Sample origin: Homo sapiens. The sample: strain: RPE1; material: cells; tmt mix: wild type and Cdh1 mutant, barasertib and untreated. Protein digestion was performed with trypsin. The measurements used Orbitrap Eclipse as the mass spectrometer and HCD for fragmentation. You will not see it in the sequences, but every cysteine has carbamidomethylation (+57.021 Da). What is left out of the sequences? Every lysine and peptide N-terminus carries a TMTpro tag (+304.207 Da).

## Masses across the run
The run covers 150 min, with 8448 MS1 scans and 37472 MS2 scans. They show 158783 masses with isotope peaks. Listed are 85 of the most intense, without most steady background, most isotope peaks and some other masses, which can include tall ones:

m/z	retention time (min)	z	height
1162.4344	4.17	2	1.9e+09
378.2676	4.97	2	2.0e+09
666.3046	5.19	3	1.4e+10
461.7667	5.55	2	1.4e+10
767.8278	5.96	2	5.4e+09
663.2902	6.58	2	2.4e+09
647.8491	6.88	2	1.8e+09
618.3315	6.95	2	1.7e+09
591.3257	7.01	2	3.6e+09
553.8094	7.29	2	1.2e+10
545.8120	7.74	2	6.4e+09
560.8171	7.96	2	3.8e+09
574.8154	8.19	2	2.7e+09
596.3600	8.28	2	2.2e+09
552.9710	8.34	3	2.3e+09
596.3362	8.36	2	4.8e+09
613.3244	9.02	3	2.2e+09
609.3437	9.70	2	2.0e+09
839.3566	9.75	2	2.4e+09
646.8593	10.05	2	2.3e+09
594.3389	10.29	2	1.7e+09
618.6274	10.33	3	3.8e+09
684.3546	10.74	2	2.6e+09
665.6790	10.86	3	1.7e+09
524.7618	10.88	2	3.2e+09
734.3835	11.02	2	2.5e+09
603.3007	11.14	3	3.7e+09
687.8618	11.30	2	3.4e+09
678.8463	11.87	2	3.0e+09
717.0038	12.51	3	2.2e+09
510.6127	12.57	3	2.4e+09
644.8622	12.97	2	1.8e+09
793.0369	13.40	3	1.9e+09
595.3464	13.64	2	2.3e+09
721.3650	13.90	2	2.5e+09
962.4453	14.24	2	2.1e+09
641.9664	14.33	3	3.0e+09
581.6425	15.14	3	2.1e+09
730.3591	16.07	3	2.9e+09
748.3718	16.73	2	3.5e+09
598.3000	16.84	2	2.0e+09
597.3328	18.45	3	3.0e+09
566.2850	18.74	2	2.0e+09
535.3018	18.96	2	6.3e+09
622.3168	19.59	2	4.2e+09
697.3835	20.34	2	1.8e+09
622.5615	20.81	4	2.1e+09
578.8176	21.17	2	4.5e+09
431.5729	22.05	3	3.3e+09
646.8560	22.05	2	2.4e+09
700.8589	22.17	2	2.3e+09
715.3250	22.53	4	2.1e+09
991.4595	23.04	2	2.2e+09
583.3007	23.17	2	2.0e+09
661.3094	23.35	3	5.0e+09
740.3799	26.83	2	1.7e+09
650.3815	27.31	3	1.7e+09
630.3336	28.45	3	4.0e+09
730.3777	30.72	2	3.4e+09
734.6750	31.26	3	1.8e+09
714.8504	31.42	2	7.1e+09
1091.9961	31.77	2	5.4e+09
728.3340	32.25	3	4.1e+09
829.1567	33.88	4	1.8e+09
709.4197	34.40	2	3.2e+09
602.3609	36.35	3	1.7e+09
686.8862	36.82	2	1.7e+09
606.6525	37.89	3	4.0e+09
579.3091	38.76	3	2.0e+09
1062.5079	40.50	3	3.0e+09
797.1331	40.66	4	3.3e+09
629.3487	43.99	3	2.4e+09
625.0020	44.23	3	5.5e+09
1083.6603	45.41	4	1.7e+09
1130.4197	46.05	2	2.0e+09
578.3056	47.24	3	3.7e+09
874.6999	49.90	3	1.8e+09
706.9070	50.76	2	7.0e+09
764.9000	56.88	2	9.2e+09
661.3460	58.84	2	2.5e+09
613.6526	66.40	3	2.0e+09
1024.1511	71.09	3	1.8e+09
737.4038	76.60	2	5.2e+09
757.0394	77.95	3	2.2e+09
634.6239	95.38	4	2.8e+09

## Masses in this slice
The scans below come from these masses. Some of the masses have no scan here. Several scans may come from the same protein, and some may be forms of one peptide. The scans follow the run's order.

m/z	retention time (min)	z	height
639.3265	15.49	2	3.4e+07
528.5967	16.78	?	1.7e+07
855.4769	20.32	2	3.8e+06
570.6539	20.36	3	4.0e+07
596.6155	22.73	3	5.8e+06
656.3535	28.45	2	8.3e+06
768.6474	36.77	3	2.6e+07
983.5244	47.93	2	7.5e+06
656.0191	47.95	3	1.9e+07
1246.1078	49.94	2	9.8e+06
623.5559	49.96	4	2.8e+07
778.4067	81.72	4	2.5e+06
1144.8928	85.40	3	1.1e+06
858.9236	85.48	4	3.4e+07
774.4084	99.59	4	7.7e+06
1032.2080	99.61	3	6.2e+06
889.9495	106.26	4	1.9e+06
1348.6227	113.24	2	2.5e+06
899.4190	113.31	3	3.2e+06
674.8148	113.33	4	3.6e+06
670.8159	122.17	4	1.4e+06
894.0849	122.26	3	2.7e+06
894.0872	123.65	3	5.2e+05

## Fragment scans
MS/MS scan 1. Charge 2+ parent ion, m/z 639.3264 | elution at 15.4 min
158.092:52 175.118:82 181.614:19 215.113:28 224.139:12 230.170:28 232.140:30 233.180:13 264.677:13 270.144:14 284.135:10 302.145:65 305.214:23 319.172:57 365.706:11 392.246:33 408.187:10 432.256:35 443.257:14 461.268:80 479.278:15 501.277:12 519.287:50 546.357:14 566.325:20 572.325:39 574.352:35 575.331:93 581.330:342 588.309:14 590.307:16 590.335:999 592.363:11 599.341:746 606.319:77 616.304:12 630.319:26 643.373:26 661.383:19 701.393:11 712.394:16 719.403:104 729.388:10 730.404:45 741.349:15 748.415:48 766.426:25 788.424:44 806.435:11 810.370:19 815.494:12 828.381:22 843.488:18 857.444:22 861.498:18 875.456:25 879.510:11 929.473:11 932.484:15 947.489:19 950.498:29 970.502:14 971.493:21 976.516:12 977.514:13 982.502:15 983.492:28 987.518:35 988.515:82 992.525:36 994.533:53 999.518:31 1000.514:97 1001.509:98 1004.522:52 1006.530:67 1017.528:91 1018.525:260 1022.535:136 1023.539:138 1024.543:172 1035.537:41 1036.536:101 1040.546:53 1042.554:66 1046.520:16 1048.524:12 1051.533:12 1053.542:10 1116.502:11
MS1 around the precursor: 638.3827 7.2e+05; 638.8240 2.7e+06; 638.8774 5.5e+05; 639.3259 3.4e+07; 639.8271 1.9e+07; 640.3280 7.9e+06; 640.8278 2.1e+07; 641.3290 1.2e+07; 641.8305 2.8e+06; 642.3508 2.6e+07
Identified fragments: 158.092 is y1-NH3, 175.118 is y1, 215.113 is y2-NH3, 232.140 is y2, 302.145 is y3-NH3, 305.214 is cleaved tag, 319.172 is y3, 392.246 is b1, 432.256 is y4, 461.268 is b2-H3PO4, 501.277 is y5-H2O, 519.287 is y5, 574.352 is b3-H3PO4, 588.309 is y6-H2O, 590.335 is precursor-H3PO4^2+, 606.319 is y6, 630.319 is precursor-H2O^2+, 661.383 is b4-H3PO4, 701.393 is y7-H2O, 719.403 is y7, 741.349 is b4-H2O, 748.415 is b5-H3PO4, 788.424 is y8-H3PO4, 828.381 is b5-H2O, 861.498 is b6-H3PO4
Hits:
1. SS(+79.97)ISSISGR	fairly confident
2. SSIS(+79.97)SISGR	doubtful
Protein: Pleckstrin homology-like domain family B member 2 (PHLDB2, Q86SQ0)

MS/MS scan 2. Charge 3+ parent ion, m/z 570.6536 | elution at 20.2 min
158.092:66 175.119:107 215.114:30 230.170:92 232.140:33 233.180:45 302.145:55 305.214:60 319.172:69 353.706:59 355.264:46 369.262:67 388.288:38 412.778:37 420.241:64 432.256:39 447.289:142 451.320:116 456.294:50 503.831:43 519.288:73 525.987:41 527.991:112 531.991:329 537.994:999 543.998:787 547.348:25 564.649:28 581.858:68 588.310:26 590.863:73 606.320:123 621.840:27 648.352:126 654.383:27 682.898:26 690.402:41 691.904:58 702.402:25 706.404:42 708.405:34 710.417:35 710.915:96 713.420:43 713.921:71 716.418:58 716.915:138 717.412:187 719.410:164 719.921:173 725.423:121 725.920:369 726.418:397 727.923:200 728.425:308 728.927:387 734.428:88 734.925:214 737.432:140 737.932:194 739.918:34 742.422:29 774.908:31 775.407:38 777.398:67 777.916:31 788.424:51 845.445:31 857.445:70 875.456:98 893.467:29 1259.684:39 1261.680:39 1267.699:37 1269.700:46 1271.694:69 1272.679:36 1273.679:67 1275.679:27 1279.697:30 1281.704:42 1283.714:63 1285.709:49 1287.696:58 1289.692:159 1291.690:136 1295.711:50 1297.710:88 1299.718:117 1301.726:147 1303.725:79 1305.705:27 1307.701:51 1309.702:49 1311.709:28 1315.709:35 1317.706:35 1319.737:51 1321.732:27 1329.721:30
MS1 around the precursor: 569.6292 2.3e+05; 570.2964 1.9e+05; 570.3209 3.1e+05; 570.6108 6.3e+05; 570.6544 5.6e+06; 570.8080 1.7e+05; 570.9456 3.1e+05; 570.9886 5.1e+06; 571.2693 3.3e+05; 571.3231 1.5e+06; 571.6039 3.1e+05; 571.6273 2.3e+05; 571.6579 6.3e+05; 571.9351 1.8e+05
Relative to scan 1, this peptide measures about 432.30 Da heavier. Recurring here: scan 1's y1, y2, y3, y4, y5, y6 and y7.
Identified fragments: 158.092 is y1-NH3, 175.119 is y1, 215.114 is y2-NH3, 232.140 is y2, 302.145 is y3-NH3, 305.214 is cleaved tag, 319.172 is y3, 369.262 is b1^2+, 412.778 is b2^2+, 432.256 is y4, 447.289 is b3-H3PO4^2+, 503.831 is b4-H3PO4^2+, 519.288 is y5, 537.994 is precursor-H3PO4^3+, 547.348 is b5-H3PO4^2+, 564.649 is precursor-H2O^3+, 588.310 is y6-H2O, 590.863 is b6-H3PO4^2+, 606.320 is y6, 719.410 is y7, 788.424 is y8-H3PO4, 875.456 is y9-H3PO4
Hits:
1. KSS(+79.97)ISSISGR	confident
Protein: Pleckstrin homology-like domain family B member 2 (PHLDB2, Q86SQ0)

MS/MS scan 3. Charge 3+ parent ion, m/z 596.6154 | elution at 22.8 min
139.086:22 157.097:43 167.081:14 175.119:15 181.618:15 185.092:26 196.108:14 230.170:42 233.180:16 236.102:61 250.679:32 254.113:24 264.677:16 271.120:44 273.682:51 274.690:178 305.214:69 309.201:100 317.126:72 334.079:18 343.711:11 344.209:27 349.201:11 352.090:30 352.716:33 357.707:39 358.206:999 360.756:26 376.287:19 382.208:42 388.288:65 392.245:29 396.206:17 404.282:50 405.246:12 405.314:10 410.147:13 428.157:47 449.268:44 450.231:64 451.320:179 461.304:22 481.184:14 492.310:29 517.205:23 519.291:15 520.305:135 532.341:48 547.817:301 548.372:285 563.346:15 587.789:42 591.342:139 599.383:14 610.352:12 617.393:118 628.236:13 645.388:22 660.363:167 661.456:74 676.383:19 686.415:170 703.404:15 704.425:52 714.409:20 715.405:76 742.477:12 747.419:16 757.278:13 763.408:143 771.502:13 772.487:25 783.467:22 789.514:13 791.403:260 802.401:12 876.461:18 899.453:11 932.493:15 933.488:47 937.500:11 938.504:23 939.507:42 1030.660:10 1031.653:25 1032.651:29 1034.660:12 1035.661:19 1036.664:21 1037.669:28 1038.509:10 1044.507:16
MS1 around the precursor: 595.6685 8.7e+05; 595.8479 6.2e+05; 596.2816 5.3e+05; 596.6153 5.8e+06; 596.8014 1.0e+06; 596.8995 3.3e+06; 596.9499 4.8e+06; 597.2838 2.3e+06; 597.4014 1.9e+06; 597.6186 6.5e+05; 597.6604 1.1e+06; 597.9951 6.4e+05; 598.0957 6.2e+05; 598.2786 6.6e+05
Identified fragments: 274.690 is y2^2+, 305.214 is cleaved tag, 309.201 is y3-H3PO4^2+, 334.079 is PSS(+79.97)-H2O internal, 352.090 is PSS(+79.97) internal, 352.716 is y4-H3PO4^2+, 392.245 is b1, 449.268 is b2, 450.231 is y5^2+, 451.320 is y1, 492.310 is a3, 520.305 is b3, 548.372 is y2, 563.346 is a4, 591.342 is b4, 617.393 is y3-H3PO4, 660.363 is b5-H3PO4, 704.425 is y4-H3PO4, 791.403 is b6-H3PO4, 802.401 is y4, 899.453 is y5
Hits:
1. SGAAS(+79.97)MPSS(+79.97)PK	confident
Protein: Pleckstrin homology-like domain family B member 2 (PHLDB2, Q86SQ0)

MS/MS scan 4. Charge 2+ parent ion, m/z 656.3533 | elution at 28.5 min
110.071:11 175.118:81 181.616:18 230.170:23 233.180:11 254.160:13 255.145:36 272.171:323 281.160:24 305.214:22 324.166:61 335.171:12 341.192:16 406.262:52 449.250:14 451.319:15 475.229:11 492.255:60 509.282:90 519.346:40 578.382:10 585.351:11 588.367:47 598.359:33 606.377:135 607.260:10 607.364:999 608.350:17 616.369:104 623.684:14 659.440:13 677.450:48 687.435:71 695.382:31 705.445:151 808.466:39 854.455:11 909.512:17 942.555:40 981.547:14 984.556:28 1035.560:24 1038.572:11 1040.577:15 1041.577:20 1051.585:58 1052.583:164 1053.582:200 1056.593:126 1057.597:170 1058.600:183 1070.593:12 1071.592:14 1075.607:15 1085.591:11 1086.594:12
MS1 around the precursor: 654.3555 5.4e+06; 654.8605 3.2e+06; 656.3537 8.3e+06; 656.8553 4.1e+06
Identified fragments: 175.118 is y1, 254.160 is y2-H2O, 255.145 is y2-NH3, 272.171 is y2, 305.214 is cleaved tag, 341.192 is y3-H3PO4, 406.262 is b1, 509.282 is y5-H3PO4, 519.346 is b2, 578.382 is a3, 588.367 is b3-H2O, 606.377 is b3, 607.260 is y5, 607.364 is precursor-H3PO4^2+, 608.350 is y6-H3PO4, 677.450 is a4, 687.435 is b4-H2O, 695.382 is y7-H3PO4, 705.445 is b4, 808.466 is y8-H3PO4, 942.555 is b7-H3PO4
Hits:
1. TLSVPAS(+79.97)PR	confident
Protein: Pleckstrin homology-like domain family B member 2 (PHLDB2, Q86SQ0)

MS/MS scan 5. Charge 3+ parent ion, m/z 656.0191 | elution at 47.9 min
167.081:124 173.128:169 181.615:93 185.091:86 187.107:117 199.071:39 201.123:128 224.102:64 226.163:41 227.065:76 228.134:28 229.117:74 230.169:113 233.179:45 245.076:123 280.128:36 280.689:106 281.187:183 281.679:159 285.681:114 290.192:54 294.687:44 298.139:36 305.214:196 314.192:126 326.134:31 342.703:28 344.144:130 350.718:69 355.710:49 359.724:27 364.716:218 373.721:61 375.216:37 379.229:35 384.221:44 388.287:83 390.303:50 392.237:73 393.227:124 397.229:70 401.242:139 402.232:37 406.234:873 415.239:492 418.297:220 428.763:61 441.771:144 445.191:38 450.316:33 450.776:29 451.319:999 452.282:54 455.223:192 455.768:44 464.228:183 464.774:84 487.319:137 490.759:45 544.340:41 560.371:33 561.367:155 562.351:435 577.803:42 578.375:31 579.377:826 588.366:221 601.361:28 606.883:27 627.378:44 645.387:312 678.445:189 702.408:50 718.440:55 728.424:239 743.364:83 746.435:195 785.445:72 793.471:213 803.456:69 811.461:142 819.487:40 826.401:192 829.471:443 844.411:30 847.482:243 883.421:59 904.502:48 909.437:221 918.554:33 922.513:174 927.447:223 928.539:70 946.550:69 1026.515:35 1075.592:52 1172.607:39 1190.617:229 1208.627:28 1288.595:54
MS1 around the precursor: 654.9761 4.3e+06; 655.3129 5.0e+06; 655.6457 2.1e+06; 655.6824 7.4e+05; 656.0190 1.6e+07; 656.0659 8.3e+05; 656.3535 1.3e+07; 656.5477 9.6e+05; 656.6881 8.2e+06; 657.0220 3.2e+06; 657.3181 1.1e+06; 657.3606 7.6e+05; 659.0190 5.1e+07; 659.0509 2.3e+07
Identified fragments: 173.128 is TV-CO internal, 201.123 is TV internal, 226.163 is y1^2+, 227.065 is ED-H2O internal, 228.134 is VQ internal, 229.117 is VE internal, 245.076 is ED internal, 281.679 is y2-NH3^2+, 290.192 is y2^2+, 305.214 is cleaved tag, 326.134 is VED-H2O internal, 344.144 is VED internal, 390.303 is a1, 418.297 is b1, 445.191 is TVED internal, 451.319 is y1, 487.319 is b2-H3PO4, 561.367 is y2-H2O, 562.351 is y2-NH3, 579.377 is y2, 588.366 is b3-H3PO4, 645.387 is b4-H3PO4, 678.445 is y3, 743.364 is b4, 746.435 is b5-H3PO4, 793.471 is y4, 826.401 is b5-H2O, 844.411 is b5, 847.482 is b6-H3PO4, 904.502 is y5-H2O, 922.513 is y5, 927.447 is b6-H2O, 946.550 is b7-H3PO4, 1026.515 is b7-H2O, 1075.592 is b8-H3PO4, 1190.617 is b9-H3PO4, 1288.595 is b9
Hits:
1. LS(+79.97)TGTTVEDVQK	fairly confident
2. LST(+79.97)GTTVEDVQK	doubtful
Protein: Pleckstrin homology-like domain family B member 2 (PHLDB2, Q86SQ0)

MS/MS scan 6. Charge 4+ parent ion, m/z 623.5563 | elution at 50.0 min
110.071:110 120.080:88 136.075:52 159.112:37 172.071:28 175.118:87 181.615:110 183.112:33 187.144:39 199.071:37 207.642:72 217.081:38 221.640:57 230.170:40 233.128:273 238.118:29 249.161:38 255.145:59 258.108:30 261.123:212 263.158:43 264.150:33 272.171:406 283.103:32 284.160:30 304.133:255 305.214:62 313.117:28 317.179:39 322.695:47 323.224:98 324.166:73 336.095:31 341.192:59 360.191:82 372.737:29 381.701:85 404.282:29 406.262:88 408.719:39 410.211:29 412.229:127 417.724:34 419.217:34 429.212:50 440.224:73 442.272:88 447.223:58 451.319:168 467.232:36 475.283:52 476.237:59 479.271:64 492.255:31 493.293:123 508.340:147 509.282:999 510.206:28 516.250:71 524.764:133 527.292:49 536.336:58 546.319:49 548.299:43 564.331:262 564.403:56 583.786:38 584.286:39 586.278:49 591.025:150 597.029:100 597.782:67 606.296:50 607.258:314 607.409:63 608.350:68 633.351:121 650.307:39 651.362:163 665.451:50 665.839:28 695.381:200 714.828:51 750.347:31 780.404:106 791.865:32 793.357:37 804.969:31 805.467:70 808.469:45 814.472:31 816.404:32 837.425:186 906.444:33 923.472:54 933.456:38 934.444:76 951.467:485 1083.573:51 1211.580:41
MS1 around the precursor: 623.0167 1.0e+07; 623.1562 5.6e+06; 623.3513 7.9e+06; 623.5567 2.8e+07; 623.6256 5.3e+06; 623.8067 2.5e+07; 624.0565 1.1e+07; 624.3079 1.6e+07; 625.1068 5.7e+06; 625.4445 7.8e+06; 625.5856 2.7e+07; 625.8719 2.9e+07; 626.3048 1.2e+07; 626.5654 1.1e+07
Against scan 4, this peptide measures about 1179.50 Da heavier. The peaks in common include that scan's b1, y1, y2 and y5.
Identified fragments: 136.075 is imm. Y, 172.071 is GN internal, 175.118 is y1, 199.071 is SE-H2O internal, 217.081 is SE internal, 233.128 is PY-CO internal, 255.145 is y2-NH3, 261.123 is PY internal, 272.171 is y2, 284.160 is SVP internal, 304.133 is y5^2+, 305.214 is cleaved tag, 336.095 is PAS(+79.97) internal, 341.192 is y3-H3PO4, 360.191 is PYV internal, 406.262 is b1, 412.229 is y4-H3PO4, 447.223 is PYVS internal, 475.283 is b2-H2O, 493.293 is b2, 509.282 is y5-H3PO4, 510.206 is y4, 536.336 is a3, 546.319 is b3-H2O, 564.331 is b3, 607.258 is y5, 608.350 is y6-H3PO4, 633.351 is b4-H2O, 651.362 is b4, 695.381 is y7-H3PO4, 780.404 is b5, 793.357 is y7, 808.469 is y8-H3PO4, 837.425 is b6, 906.444 is y8, 923.472 is a7, 933.456 is b7-H2O, 934.444 is b7-NH3, 951.467 is b7, 1083.573 is y11-H3PO4, 1211.580 is b9
Hits:
1. TSASEGNPYVSSTLSVPAS(+79.97)PR	confident
Protein: Pleckstrin homology-like domain family B member 2 (PHLDB2, Q86SQ0)

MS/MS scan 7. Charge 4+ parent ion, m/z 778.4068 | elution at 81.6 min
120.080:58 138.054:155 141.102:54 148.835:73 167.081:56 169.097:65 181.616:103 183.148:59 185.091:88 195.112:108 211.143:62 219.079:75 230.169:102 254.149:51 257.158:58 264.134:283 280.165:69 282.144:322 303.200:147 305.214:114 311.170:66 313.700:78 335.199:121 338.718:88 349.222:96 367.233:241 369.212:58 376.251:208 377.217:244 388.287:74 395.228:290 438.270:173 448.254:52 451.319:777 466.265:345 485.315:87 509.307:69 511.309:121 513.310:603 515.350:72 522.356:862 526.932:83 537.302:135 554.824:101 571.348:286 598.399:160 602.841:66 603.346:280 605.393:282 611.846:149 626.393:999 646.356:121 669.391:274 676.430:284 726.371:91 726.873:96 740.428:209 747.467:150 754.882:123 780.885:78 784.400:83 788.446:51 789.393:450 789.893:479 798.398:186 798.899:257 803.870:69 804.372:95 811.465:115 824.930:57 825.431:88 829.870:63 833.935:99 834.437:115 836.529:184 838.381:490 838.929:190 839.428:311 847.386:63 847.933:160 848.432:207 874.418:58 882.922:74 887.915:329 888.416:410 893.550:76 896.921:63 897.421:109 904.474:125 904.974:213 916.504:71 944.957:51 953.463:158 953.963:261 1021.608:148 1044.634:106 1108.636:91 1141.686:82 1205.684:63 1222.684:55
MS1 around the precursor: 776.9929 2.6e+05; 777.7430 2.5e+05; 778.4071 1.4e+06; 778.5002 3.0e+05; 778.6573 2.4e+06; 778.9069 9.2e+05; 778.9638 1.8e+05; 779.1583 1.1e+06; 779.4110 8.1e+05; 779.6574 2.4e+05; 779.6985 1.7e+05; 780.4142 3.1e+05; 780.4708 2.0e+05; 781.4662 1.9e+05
Identified fragments: 167.081 is PS-H2O internal, 183.148 is LP-CO internal, 185.091 is PS internal, 195.112 is PP internal, 211.143 is LP internal, 219.079 is AM(+15.99) internal, 257.158 is b2^2+, 264.134 is PPS-H2O internal, 282.144 is PPS internal, 303.200 is y3-CH4SO^2+, 305.214 is cleaved tag, 313.700 is b3^2+, 335.199 is y3^2+, 369.212 is PSLA internal, 376.251 is b1, 395.228 is LPPS internal, 438.270 is b6-H2O^2+, 451.319 is y1, 466.265 is PPSLA internal, 485.315 is a2, 511.309 is b7^2+, 513.310 is b2, 522.356 is y2, 537.302 is PPSLAA internal, 554.824 is b8^2+, 571.348 is y9-CH4SO^2+, 598.399 is a3, 602.841 is b9-H2O^2+, 603.346 is y9^2+, 605.393 is y3-CH4SO, 611.846 is b9^2+, 626.393 is b3, 646.356 is b10-H3PO4^2+, 669.391 is y3, 676.430 is y4-CH4SO, 726.371 is b11-H3PO4^2+, 726.873 is b11-H3PO4^2+ isotope, 740.428 is y4, 747.467 is y5-CH4SO, 754.882 is b12-H3PO4^2+, 798.398 is b13-H3PO4^2+, 798.899 is b13-H3PO4^2+ isotope, 803.870 is b12^2+, 804.372 is b12^2+ isotope, 811.465 is y5, 836.529 is b5, 838.381 is b13-H2O^2+, 847.386 is b13^2+, 847.933 is b14-H3PO4^2+, 848.432 is b14-H3PO4^2+ isotope, 887.915 is b14-H2O^2+, 888.416 is b14-H2O^2+ isotope, 893.550 is b6, 896.921 is b14^2+, 897.421 is b14^2+ isotope, 904.474 is b15-H3PO4^2+, 904.974 is b15-H3PO4^2+ isotope, 944.957 is y15^2+, 953.463 is b15^2+, 953.963 is b15^2+ isotope, 1021.608 is b7, 1044.634 is y8-CH4SO, 1108.636 is b8, 1141.686 is y9-CH4SO, 1205.684 is y9, 1222.684 is b9
Hits:
1. AHLPLGQSNS(+79.97)CGSVLPPSLAAM(+15.99)AK	fairly confident
2. AHLPLGQS(+79.97)NSCGSVLPPSLAAM(+15.99)AK	doubtful
Protein: Pleckstrin homology-like domain family B member 2 (PHLDB2, Q86SQ0)

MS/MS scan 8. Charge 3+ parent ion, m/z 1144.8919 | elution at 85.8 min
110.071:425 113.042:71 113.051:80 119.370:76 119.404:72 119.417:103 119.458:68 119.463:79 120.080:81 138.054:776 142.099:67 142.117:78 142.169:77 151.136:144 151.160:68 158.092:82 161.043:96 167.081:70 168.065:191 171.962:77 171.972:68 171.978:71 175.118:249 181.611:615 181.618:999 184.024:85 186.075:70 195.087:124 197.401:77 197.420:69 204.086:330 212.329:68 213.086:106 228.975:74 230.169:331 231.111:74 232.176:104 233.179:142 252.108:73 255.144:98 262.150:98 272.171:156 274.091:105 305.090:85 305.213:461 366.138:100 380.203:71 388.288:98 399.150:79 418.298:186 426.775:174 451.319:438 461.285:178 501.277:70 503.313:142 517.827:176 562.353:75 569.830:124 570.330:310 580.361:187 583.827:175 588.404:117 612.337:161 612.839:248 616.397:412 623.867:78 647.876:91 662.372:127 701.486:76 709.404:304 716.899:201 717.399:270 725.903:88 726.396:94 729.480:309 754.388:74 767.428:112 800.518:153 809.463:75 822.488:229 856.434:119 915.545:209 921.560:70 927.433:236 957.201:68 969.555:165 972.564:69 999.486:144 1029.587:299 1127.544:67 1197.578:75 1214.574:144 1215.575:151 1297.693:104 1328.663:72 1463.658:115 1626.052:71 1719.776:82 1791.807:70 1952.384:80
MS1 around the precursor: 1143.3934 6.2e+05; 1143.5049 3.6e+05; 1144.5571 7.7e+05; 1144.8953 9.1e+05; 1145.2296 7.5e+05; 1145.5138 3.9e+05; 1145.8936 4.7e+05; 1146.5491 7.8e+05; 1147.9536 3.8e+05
Identified fragments: 120.080 is imm. F, 158.092 is y1-NH3, 175.118 is y1, 255.144 is y2-NH3, 272.171 is y2, 305.213 is cleaved tag, 426.775 is b2^2+, 461.285 is b3-H3PO4^2+, 517.827 is b4-H3PO4^2+, 623.867 is b6-H3PO4^2+, 716.899 is b8-H3PO4^2+, 717.399 is b8-H3PO4^2+ isotope, 754.388 is y6, 921.560 is b3-H3PO4, 999.486 is y9, 1127.544 is y10, 1214.574 is y11, 1215.575 is y11 isotope
Hits:
1. KDS(+79.97)LPDADLASCGSLSQSSASFFTPR	fairly confident
Protein: Pleckstrin homology-like domain family B member 2 (PHLDB2, Q86SQ0)

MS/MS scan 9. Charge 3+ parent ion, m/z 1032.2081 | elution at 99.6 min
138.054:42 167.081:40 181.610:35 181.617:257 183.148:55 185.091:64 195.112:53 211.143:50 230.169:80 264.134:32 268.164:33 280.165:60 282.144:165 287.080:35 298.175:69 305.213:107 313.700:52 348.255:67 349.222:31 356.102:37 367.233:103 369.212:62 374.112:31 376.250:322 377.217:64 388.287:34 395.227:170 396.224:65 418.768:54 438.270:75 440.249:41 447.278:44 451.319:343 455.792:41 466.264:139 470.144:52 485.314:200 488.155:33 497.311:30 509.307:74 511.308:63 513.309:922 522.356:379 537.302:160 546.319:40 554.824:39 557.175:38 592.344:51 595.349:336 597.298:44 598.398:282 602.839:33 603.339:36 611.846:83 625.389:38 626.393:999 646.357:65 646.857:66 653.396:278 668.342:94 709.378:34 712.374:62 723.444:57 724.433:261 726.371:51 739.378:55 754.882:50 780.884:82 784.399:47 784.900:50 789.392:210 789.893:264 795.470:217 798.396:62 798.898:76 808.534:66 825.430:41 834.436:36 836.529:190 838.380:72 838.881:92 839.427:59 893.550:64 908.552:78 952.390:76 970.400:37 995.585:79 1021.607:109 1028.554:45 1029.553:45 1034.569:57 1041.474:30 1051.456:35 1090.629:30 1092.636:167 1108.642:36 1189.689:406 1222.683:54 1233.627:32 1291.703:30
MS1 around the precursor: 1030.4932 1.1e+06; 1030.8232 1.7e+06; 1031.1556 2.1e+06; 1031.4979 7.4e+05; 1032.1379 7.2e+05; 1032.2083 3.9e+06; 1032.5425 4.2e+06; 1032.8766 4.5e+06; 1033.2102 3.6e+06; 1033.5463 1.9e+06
Against scan 7, the neutral mass is about 16.00 Da lighter. Recurring here: that scan's b7, b7^2+, b8, b8^2+, b9, b9^2+, y1 and y2. Moved by the same mass, divided by the ion's charge: scan 7's y3 to 653.396, y4 to 724.433, y5 to 795.470, y9 to 1189.689, y9^2+ to 595.349.
Identified fragments: 167.081 is PS-H2O internal, 183.148 is LP-CO internal, 185.091 is PS internal, 195.112 is PP internal, 211.143 is LP internal, 264.134 is PPS-H2O internal, 268.164 is PLG internal, 280.165 is PSL-H2O internal, 282.144 is PPS internal, 298.175 is PSL internal, 305.213 is cleaved tag, 313.700 is b3^2+, 348.255 is a1, 369.212 is PSLA internal, 376.250 is b1, 395.227 is LPPS internal, 396.224 is PLGQ internal, 418.768 is b5^2+, 438.270 is b6-H2O^2+, 440.249 is PSLAA internal, 447.278 is b6^2+, 451.319 is y1, 466.264 is PPSLA internal, 485.314 is a2, 511.308 is b7^2+, 513.309 is b2, 522.356 is y2, 537.302 is PPSLAA internal, 554.824 is b8^2+, 595.349 is y9^2+, 597.298 is PLGQSN internal, 598.398 is a3, 602.839 is b9-H2O^2+, 603.339 is b9-H2O^2+ isotope, 611.846 is b9^2+, 626.393 is b3, 646.357 is b10-H3PO4^2+, 646.857 is b10-H3PO4^2+ isotope, 653.396 is y3, 723.444 is b4, 724.433 is y4, 726.371 is b11-H3PO4^2+, 754.882 is b12-H3PO4^2+, 795.470 is y5, 798.396 is b13-H3PO4^2+, 798.898 is b13-H3PO4^2+ isotope, 808.534 is a5, 836.529 is b5, 838.380 is b13-H2O^2+, 838.881 is b13-H2O^2+ isotope, 893.550 is b6, 908.552 is y6, 995.585 is y7, 1021.607 is b7, 1090.629 is b8-H2O, 1092.636 is y8, 1108.642 is b8, 1189.689 is y9, 1222.683 is b9, 1291.703 is b10-H3PO4
Hits:
1. AHLPLGQSNS(+79.97)CGSVLPPSLAAMAK	confident
Protein: Pleckstrin homology-like domain family B member 2 (PHLDB2, Q86SQ0)

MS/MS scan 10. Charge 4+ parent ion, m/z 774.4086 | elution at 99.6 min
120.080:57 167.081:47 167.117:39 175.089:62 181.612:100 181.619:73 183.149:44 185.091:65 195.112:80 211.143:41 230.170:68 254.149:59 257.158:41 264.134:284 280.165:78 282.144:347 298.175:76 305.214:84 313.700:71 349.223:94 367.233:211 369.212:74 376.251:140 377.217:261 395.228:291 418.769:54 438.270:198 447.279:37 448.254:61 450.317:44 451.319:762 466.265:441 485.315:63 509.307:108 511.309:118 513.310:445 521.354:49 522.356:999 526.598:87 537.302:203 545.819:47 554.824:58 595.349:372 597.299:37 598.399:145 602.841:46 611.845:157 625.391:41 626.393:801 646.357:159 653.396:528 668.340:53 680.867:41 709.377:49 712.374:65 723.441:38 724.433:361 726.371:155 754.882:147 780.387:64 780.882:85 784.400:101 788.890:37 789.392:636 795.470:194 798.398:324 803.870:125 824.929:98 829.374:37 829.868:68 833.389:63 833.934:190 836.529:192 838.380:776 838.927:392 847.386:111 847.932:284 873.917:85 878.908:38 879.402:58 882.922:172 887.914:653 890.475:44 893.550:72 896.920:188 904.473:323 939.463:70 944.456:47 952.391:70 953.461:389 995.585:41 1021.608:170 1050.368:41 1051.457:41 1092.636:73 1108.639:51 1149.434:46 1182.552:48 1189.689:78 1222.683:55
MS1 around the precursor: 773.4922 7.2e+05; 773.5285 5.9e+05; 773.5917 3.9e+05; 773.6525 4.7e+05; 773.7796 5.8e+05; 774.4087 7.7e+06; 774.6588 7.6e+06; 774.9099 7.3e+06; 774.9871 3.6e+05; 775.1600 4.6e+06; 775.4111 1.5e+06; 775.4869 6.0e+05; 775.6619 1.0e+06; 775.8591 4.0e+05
Same neutral mass as scan 9, in a different charge state and at about the same time. The peaks in common include scan 9's y2, y3, y4, y5, y7, y8, y9 and y9^2+.
Identified fragments: 167.081 is PS-H2O internal, 167.117 is PP-CO internal, 183.149 is LP-CO internal, 185.091 is PS internal, 195.112 is PP internal, 211.143 is LP internal, 257.158 is b2^2+, 264.134 is PPS-H2O internal, 280.165 is PSL-H2O internal, 282.144 is PPS internal, 298.175 is PSL internal, 305.214 is cleaved tag, 313.700 is b3^2+, 369.212 is PSLA internal, 376.251 is b1, 395.228 is LPPS internal, 418.769 is b5^2+, 438.270 is b6-H2O^2+, 447.279 is b6^2+, 451.319 is y1, 466.265 is PPSLA internal, 485.315 is a2, 511.309 is b7^2+, 513.310 is b2, 522.356 is y2, 537.302 is PPSLAA internal, 545.819 is b8-H2O^2+, 554.824 is b8^2+, 595.349 is y9^2+, 597.299 is PLGQSN internal, 598.399 is a3, 602.841 is b9-H2O^2+, 611.845 is b9^2+, 626.393 is b3, 646.357 is b10-H3PO4^2+, 653.396 is y3, 723.441 is b4, 724.433 is y4, 726.371 is b11-H3PO4^2+, 754.882 is b12-H3PO4^2+, 795.470 is y5, 798.398 is b13-H3PO4^2+, 803.870 is b12^2+, 836.529 is b5, 838.380 is b13-H2O^2+, 847.386 is b13^2+, 847.932 is b14-H3PO4^2+, 887.914 is b14-H2O^2+, 893.550 is b6, 896.920 is b14^2+, 904.473 is b15-H3PO4^2+, 944.456 is b15-H2O^2+, 953.461 is b15^2+, 995.585 is y7, 1021.608 is b7, 1092.636 is y8, 1108.639 is b8, 1189.689 is y9, 1222.683 is b9
Hits:
1. AHLPLGQSNS(+79.97)CGSVLPPSLAAMAK	confident
Protein: Pleckstrin homology-like domain family B member 2 (PHLDB2, Q86SQ0)

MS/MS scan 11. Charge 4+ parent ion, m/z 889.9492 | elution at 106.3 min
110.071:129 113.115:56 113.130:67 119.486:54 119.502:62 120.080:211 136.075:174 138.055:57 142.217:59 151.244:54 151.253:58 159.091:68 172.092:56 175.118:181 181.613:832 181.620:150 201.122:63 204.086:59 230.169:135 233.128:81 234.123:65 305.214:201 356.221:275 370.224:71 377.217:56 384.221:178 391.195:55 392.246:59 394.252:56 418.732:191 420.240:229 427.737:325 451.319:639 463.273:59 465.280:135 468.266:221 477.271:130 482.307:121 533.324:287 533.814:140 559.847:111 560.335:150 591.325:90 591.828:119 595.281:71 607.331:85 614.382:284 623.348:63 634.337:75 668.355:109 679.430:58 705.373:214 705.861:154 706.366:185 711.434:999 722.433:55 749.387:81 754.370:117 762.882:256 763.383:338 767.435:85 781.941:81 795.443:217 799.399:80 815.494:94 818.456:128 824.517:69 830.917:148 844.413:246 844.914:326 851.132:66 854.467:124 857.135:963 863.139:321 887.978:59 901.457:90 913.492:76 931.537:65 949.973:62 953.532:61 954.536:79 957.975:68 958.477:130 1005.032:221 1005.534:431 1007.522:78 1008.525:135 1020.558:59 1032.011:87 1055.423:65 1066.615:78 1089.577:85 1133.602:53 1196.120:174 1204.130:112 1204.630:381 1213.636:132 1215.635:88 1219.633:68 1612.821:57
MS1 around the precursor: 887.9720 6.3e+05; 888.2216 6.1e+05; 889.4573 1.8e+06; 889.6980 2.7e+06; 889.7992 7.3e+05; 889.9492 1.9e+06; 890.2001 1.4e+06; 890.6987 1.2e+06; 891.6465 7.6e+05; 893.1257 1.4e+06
Identified fragments: 110.071 is imm. H, 120.080 is imm. F, 136.075 is imm. Y, 305.214 is cleaved tag, 356.221 is y3^2+, 384.221 is b4^2+, 391.195 is NYL internal, 392.246 is a1, 418.732 is b5-H2O^2+, 420.240 is b1, 427.737 is b5^2+, 451.319 is y1, 468.266 is b6-H2O^2+, 477.271 is b6^2+, 533.324 is b2, 533.814 is b7^2+, 591.325 is b8^2+, 591.828 is b8^2+ isotope, 614.382 is y2, 705.861 is b10^2+, 706.366 is b10^2+ isotope, 711.434 is y3, 754.370 is b11-NH3^2+, 762.882 is b11^2+, 763.383 is b11^2+ isotope, 767.435 is b4, 824.517 is y4, 844.413 is b12^2+, 844.914 is b12^2+ isotope, 854.467 is b5, 953.532 is b6, 954.536 is b6 isotope, 957.975 is b14^2+, 958.477 is b14^2+ isotope, 1066.615 is b7
Hits:
1. DLPHSVIDNDNYLNFSSLSS(+79.97)GALPYK as its M+2 isotope	doubtful
2. DLPHSVIDNDNYLNFSSLS(+79.97)SGALPYK as its M+2 isotope	doubtful
3. DLPHSVIDNDNYLNFSS(+79.97)LSSGALPYK as its M+2 isotope	doubtful
4. DLPHSVIDNDNYLNFS(+79.97)SLSSGALPYK as its M+2 isotope	doubtful
Protein: Pleckstrin homology-like domain family B member 2 (PHLDB2, Q86SQ0)

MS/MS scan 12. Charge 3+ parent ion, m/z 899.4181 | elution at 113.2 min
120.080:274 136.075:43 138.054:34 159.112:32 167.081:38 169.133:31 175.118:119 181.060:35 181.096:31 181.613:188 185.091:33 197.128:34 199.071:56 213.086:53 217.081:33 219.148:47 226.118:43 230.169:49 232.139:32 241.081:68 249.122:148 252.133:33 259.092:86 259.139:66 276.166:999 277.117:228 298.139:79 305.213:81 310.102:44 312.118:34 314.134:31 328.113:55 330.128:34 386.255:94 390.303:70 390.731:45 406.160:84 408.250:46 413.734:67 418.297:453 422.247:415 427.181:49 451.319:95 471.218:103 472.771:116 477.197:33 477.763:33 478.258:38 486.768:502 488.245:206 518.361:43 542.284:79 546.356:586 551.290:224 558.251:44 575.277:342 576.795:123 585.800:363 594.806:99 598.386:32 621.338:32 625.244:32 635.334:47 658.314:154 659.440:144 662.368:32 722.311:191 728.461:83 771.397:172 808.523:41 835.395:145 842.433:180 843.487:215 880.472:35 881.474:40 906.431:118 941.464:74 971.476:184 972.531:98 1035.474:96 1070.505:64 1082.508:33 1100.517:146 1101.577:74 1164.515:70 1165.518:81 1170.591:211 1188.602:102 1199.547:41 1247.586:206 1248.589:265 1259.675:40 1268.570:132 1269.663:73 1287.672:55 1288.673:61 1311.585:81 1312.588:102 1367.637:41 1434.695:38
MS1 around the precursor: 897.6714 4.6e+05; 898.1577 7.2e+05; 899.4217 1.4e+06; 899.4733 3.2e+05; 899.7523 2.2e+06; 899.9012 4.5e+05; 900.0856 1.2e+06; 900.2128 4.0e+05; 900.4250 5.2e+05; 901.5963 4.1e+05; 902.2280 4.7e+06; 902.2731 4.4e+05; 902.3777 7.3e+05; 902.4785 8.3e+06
Identified fragments: 120.080 is imm. F, 167.081 is SP-H2O internal, 175.118 is y1, 185.091 is SP internal, 199.071 is ES-H2O internal, 213.086 is PD internal, 217.081 is ES internal, 241.081 is EE-H2O internal, 249.122 is FE-CO internal, 259.092 is EE internal, 259.139 is y2-NH3, 276.166 is y2, 277.117 is FE internal, 305.213 is cleaved tag, 312.118 is EEA-H2O internal, 314.134 is PDT internal, 330.128 is EEA internal, 390.303 is a1, 406.160 is FEE internal, 418.297 is b1, 471.218 is y4-NH3, 477.197 is FEEA internal, 488.245 is y4, 518.361 is a2, 546.356 is b2, 558.251 is y5-NH3, 575.277 is y5, 658.314 is y6-CH4SO, 659.440 is b3, 722.311 is y6, 728.461 is b4-H3PO4, 771.397 is y7-CH4SO, 835.395 is y7, 842.433 is y8-CH4SO, 843.487 is b5-H3PO4, 906.431 is y8, 941.464 is b5, 971.476 is y9-CH4SO, 972.531 is b6-H3PO4, 1035.474 is y9, 1070.505 is b6, 1100.517 is y10-CH4SO, 1101.577 is b7-H3PO4, 1164.515 is y10, 1165.518 is y10 isotope, 1188.602 is b8-H3PO4, 1199.547 is b7, 1247.586 is y11-CH4SO, 1248.589 is y11-CH4SO isotope, 1268.570 is b8-H2O, 1287.672 is b9-H3PO4, 1288.673 is b9-H3PO4 isotope, 1311.585 is y11, 1312.588 is y11 isotope, 1367.637 is b9-H2O
Hits:
1. LQLS(+79.97)DEESVFEEALM(+15.99)SPDTR	confident
Protein: Pleckstrin homology-like domain family B member 2 (PHLDB2, Q86SQ0)

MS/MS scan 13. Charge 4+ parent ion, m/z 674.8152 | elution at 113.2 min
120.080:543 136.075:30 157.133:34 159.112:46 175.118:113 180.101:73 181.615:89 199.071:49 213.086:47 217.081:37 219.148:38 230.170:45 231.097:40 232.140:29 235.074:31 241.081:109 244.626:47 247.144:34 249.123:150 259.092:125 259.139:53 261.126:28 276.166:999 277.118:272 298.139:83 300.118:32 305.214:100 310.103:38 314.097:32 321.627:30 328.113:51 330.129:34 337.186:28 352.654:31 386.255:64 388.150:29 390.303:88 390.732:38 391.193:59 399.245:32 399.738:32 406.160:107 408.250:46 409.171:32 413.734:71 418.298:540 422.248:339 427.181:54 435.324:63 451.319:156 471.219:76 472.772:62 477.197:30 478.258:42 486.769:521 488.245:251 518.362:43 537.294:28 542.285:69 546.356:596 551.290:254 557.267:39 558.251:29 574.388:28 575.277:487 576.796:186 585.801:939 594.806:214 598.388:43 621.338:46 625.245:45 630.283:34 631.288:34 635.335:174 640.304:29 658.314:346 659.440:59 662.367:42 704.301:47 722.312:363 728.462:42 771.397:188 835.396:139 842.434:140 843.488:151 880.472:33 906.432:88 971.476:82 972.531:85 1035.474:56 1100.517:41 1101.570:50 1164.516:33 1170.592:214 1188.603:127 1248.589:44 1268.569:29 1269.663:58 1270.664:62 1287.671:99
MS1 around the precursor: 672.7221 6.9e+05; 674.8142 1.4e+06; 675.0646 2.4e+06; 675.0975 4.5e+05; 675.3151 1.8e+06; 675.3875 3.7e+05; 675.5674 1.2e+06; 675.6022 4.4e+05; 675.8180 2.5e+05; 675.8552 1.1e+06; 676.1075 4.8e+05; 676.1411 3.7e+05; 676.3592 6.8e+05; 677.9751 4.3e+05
Same neutral mass as scan 12, in a different charge state and at about the same time. Shared peaks include scan 12's y2, y4, y5, y6, y7, y8, y9 and y10.
Identified fragments: 120.080 is imm. F, 175.118 is y1, 199.071 is ES-H2O internal, 213.086 is PD internal, 217.081 is ES internal, 219.148 is VF-CO internal, 231.097 is EE-CO internal, 235.074 is M(+15.99)S internal, 241.081 is EE-H2O internal, 244.626 is y4^2+, 247.144 is VF internal, 249.123 is FE-CO internal, 259.092 is EE internal, 259.139 is y2-NH3, 261.126 is LM(+15.99) internal, 276.166 is y2, 277.118 is FE internal, 300.118 is SPD internal, 305.214 is cleaved tag, 330.129 is EEA internal, 352.654 is y6-H2O^2+, 388.150 is FEE-H2O internal, 390.303 is a1, 391.193 is y3, 406.160 is FEE internal, 418.298 is b1, 471.219 is y4-NH3, 477.197 is FEEA internal, 488.245 is y4, 518.362 is a2, 546.356 is b2, 557.267 is y5-H2O, 558.251 is y5-NH3, 575.277 is y5, 658.314 is y6-CH4SO, 659.440 is b3, 704.301 is y6-H2O, 722.312 is y6, 728.462 is b4-H3PO4, 771.397 is y7-CH4SO, 835.396 is y7, 842.434 is y8-CH4SO, 843.488 is b5-H3PO4, 906.432 is y8, 971.476 is y9-CH4SO, 972.531 is b6-H3PO4, 1035.474 is y9, 1100.517 is y10-CH4SO, 1101.570 is b7-H3PO4, 1164.516 is y10, 1188.603 is b8-H3PO4, 1268.569 is b8-H2O, 1287.671 is b9-H3PO4
Hits:
1. LQLS(+79.97)DEESVFEEALM(+15.99)SPDTR	confident
Protein: Pleckstrin homology-like domain family B member 2 (PHLDB2, Q86SQ0)

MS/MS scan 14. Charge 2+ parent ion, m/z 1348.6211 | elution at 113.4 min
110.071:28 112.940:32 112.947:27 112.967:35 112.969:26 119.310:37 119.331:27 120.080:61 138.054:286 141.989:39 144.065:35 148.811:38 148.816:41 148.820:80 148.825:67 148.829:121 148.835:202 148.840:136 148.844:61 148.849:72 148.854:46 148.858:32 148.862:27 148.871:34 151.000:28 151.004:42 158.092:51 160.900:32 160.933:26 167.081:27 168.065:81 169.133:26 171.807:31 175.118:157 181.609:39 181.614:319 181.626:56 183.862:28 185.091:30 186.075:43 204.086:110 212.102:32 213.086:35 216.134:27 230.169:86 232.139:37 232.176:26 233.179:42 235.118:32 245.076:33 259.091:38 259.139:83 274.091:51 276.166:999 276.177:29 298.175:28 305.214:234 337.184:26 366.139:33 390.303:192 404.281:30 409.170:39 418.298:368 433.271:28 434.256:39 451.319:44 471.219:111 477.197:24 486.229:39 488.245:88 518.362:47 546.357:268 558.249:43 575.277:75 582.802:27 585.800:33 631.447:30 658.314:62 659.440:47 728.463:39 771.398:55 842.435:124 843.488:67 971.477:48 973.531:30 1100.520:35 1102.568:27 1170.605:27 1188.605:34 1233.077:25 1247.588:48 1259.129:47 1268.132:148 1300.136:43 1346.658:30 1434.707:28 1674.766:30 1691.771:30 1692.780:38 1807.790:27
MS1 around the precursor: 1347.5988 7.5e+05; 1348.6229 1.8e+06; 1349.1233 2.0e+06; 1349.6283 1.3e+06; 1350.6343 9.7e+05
The same neutral mass as scan 13, in a different charge state and at about the same time. Recurring here: scan 13's b1, b2, b3, y1, y2, y4 and y5.
Identified fragments: 120.080 is imm. F, 158.092 is y1-NH3, 175.118 is y1, 259.139 is y2-NH3, 276.166 is y2, 305.214 is cleaved tag, 390.303 is a1, 418.298 is b1, 471.219 is y4-NH3, 477.197 is FEEA internal, 488.245 is y4, 518.362 is a2, 546.357 is b2, 558.249 is y5-NH3, 575.277 is y5, 631.447 is a3, 658.314 is y6-CH4SO, 659.440 is b3, 728.463 is b4-H3PO4, 771.398 is y7-CH4SO, 842.435 is y8-CH4SO, 843.488 is b5-H3PO4, 971.477 is y9-CH4SO, 1100.520 is y10-CH4SO, 1188.605 is b8-H3PO4, 1247.588 is y11-CH4SO, 1346.658 is y12-CH4SO, 1691.771 is y15-CH4SO, 1692.780 is y15-CH4SO isotope
Hits:
1. LQLS(+79.97)DEESVFEEALM(+15.99)SPDTR	tentative
2. LQLSDEES(+79.97)VFEEALM(+15.99)SPDTR	tentative
Protein: Pleckstrin homology-like domain family B member 2 (PHLDB2, Q86SQ0)

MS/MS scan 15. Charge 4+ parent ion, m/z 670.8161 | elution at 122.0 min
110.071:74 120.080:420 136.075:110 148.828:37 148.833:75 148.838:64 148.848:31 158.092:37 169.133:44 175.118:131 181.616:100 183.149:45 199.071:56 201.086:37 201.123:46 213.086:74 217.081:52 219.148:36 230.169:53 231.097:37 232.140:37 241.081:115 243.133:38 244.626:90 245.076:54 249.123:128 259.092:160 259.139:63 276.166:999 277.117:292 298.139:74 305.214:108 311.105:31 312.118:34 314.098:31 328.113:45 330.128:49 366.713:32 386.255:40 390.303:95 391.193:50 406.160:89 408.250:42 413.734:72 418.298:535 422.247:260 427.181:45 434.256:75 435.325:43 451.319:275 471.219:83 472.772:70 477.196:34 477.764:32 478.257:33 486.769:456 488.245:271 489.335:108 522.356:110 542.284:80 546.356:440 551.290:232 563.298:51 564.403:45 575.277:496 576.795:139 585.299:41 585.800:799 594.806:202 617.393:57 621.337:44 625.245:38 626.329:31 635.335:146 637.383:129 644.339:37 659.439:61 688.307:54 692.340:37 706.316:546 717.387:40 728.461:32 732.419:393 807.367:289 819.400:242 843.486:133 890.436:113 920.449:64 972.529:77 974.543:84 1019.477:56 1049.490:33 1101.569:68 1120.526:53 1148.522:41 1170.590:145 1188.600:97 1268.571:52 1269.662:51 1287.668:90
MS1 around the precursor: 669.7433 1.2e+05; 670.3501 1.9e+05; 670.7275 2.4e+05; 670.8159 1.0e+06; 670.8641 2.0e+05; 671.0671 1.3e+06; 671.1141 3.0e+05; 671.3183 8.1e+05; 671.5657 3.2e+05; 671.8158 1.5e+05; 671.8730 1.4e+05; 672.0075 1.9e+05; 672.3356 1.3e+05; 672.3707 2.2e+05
Against scan 13, this peptide measures about 16.00 Da lighter. The peaks in common include that scan's b2, b3, y1, y2, y3, y4, y4^2+ and y5. Shifted by that mass: that scan's y6 to 706.316, y7 to 819.400, y8 to 890.436, y9 to 1019.477, y10 to 1148.522.
Identified fragments: 120.080 is imm. F, 158.092 is y1-NH3, 175.118 is y1, 199.071 is ES-H2O internal, 201.086 is EA internal, 213.086 is PD internal, 217.081 is ES internal, 231.097 is EE-CO internal, 241.081 is EE-H2O internal, 244.626 is y4^2+, 245.076 is DE internal, 249.123 is FE-CO internal, 259.092 is EE internal, 259.139 is y2-NH3, 276.166 is y2, 277.117 is FE internal, 305.214 is cleaved tag, 312.118 is EEA-H2O internal, 330.128 is EEA internal, 390.303 is a1, 391.193 is y3, 406.160 is FEE internal, 418.298 is b1, 471.219 is y4-NH3, 477.196 is FEEA internal, 488.245 is y4, 546.356 is b2, 575.277 is y5, 659.439 is b3, 688.307 is y6-H2O, 706.316 is y6, 728.461 is b4-H3PO4, 819.400 is y7, 843.486 is b5-H3PO4, 890.436 is y8, 972.529 is b6-H3PO4, 1019.477 is y9, 1101.569 is b7-H3PO4, 1148.522 is y10, 1188.600 is b8-H3PO4, 1268.571 is b8-H2O, 1287.668 is b9-H3PO4
Hits:
1. LQLS(+79.97)DEESVFEEALMSPDTR	confident
Protein: Pleckstrin homology-like domain family B member 2 (PHLDB2, Q86SQ0)

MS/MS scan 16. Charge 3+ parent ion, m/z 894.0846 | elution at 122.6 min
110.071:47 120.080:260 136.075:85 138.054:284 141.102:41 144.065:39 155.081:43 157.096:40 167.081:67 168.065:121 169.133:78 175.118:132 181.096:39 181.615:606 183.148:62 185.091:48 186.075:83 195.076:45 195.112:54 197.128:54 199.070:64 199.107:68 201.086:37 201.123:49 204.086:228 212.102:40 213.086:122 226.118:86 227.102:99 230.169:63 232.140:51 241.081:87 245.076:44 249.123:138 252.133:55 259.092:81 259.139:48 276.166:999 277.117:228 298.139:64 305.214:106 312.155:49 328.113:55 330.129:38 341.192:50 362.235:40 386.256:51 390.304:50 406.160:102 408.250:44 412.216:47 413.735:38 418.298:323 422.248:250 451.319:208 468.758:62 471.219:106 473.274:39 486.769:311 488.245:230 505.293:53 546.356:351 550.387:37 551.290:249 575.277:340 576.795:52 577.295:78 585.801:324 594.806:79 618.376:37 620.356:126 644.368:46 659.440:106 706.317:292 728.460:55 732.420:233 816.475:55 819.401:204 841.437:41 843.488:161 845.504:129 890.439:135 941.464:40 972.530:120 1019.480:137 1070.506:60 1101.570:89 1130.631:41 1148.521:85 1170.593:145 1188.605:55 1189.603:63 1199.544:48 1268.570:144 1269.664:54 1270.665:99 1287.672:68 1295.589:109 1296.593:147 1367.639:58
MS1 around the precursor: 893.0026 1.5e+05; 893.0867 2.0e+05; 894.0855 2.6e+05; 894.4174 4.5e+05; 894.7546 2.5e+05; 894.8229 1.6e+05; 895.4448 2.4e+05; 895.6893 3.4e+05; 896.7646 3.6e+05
Same neutral mass as scan 15, in a different charge state. Recurring here: that scan's y2, y4, y5, y6, y7, y8, y9 and y10.
Identified fragments: 120.080 is imm. F, 157.096 is SP-CO internal, 167.081 is SP-H2O internal, 175.118 is y1, 185.091 is SP internal, 201.086 is EA internal, 213.086 is PD internal, 241.081 is EE-H2O internal, 245.076 is DE internal, 249.123 is FE-CO internal, 259.092 is EE internal, 259.139 is y2-NH3, 276.166 is y2, 277.117 is FE internal, 305.214 is cleaved tag, 330.129 is EEA internal, 390.304 is a1, 406.160 is FEE internal, 418.298 is b1, 471.219 is y4-NH3, 488.245 is y4, 546.356 is b2, 575.277 is y5, 659.440 is b3, 706.317 is y6, 728.460 is b4-H3PO4, 819.401 is y7, 843.488 is b5-H3PO4, 890.439 is y8, 941.464 is b5, 972.530 is b6-H3PO4, 1019.480 is y9, 1070.506 is b6, 1101.570 is b7-H3PO4, 1148.521 is y10, 1188.605 is b8-H3PO4, 1189.603 is b8-H3PO4 isotope, 1199.544 is b7, 1268.570 is b8-H2O, 1287.672 is b9-H3PO4, 1295.589 is y11, 1296.593 is y11 isotope, 1367.639 is b9-H2O
Hits:
1. LQLS(+79.97)DEESVFEEALMSPDTR	confident
Protein: Pleckstrin homology-like domain family B member 2 (PHLDB2, Q86SQ0)

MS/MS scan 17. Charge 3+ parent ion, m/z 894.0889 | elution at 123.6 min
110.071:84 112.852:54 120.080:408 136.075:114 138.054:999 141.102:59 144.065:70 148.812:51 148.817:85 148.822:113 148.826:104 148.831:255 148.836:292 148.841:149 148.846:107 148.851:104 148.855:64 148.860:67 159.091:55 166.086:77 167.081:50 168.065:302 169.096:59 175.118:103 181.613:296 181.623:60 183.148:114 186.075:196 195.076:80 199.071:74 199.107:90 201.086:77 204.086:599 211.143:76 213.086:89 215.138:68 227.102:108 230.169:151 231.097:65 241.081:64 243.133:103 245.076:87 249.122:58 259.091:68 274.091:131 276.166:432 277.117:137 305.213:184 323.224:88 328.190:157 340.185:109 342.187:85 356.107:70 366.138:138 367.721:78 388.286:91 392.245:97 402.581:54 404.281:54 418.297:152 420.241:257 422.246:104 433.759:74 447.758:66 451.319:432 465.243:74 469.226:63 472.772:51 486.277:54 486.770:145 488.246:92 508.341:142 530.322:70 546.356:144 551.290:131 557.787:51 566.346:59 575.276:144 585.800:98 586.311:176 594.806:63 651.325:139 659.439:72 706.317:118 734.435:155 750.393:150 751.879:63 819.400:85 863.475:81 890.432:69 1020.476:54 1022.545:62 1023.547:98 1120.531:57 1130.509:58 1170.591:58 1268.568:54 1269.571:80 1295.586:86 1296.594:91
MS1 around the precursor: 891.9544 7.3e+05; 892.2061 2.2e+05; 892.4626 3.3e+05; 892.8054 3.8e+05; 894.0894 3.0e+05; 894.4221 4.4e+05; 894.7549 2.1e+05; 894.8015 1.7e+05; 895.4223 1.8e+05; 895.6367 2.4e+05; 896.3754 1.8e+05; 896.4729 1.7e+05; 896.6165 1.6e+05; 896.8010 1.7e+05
Same neutral mass as scan 15, in a different charge state, but 2 min later. The peaks in common include that scan's b3, y1, y2, y4, y5, y6, y7 and y8.
Identified fragments: 120.080 is imm. F, 175.118 is y1, 276.166 is y2, 305.213 is cleaved tag, 418.297 is b1, 488.246 is y4, 546.356 is b2, 575.276 is y5, 659.439 is b3, 706.317 is y6, 819.400 is y7, 890.432 is y8, 1130.509 is y10-H2O, 1268.568 is b8-H2O, 1269.571 is b8-H2O isotope, 1295.586 is y11, 1296.594 is y11 isotope
Hits:
1. LQLS(+79.97)DEESVFEEALMSPDTR	confident
Protein: Pleckstrin homology-like domain family B member 2 (PHLDB2, Q86SQ0)

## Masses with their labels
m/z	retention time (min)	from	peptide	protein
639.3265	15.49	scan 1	SS(+79.97)ISSISGR (site uncertain)	PHLDB2
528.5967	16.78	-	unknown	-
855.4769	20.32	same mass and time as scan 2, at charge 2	KSS(+79.97)ISSISGR	PHLDB2
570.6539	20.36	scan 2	KSS(+79.97)ISSISGR	PHLDB2
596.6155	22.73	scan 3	SGAAS(+79.97)MPSS(+79.97)PK	PHLDB2
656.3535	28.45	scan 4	TLSVPAS(+79.97)PR	PHLDB2
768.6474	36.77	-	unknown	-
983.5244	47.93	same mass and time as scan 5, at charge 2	LS(+79.97)TGTTVEDVQK (site uncertain)	PHLDB2
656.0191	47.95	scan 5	LS(+79.97)TGTTVEDVQK (site uncertain)	PHLDB2
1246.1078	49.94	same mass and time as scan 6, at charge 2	TSASEGNPYVSSTLSVPAS(+79.97)PR	PHLDB2
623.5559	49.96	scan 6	TSASEGNPYVSSTLSVPAS(+79.97)PR	PHLDB2
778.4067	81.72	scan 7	AHLPLGQSNS(+79.97)CGSVLPPSLAAM(+15.99)AK (site uncertain)	PHLDB2
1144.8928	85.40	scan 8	KDS(+79.97)LPDADLASCGSLSQSSASFFTPR	PHLDB2
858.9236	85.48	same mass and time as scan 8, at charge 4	KDS(+79.97)LPDADLASCGSLSQSSASFFTPR	PHLDB2
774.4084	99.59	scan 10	AHLPLGQSNS(+79.97)CGSVLPPSLAAMAK	PHLDB2
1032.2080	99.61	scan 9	AHLPLGQSNS(+79.97)CGSVLPPSLAAMAK	PHLDB2
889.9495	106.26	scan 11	DLPHSVIDNDNYLNFSSLSS(+79.97)GALPYK as its M+2 isotope (site uncertain)	PHLDB2
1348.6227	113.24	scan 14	LQLS(+79.97)DEESVFEEALM(+15.99)SPDTR (site uncertain)	PHLDB2
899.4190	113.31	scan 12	LQLS(+79.97)DEESVFEEALM(+15.99)SPDTR	PHLDB2
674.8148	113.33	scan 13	LQLS(+79.97)DEESVFEEALM(+15.99)SPDTR	PHLDB2
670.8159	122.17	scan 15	LQLS(+79.97)DEESVFEEALMSPDTR	PHLDB2
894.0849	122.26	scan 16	LQLS(+79.97)DEESVFEEALMSPDTR	PHLDB2
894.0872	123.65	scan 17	LQLS(+79.97)DEESVFEEALMSPDTR	PHLDB2

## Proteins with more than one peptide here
- Scans 1, 2, 3, 4, 5, 6, 7, 8, 9, 10, 11, 12, 13, 14, 15, 16 and 17: 10 peptides of Pleckstrin homology-like domain family B member 2 (PHLDB2, Q86SQ0). These scans cover residues 196-206, 290-336, 413-422, 467-478, 486-505, 511-536 and 925-948 of its 1253 residues.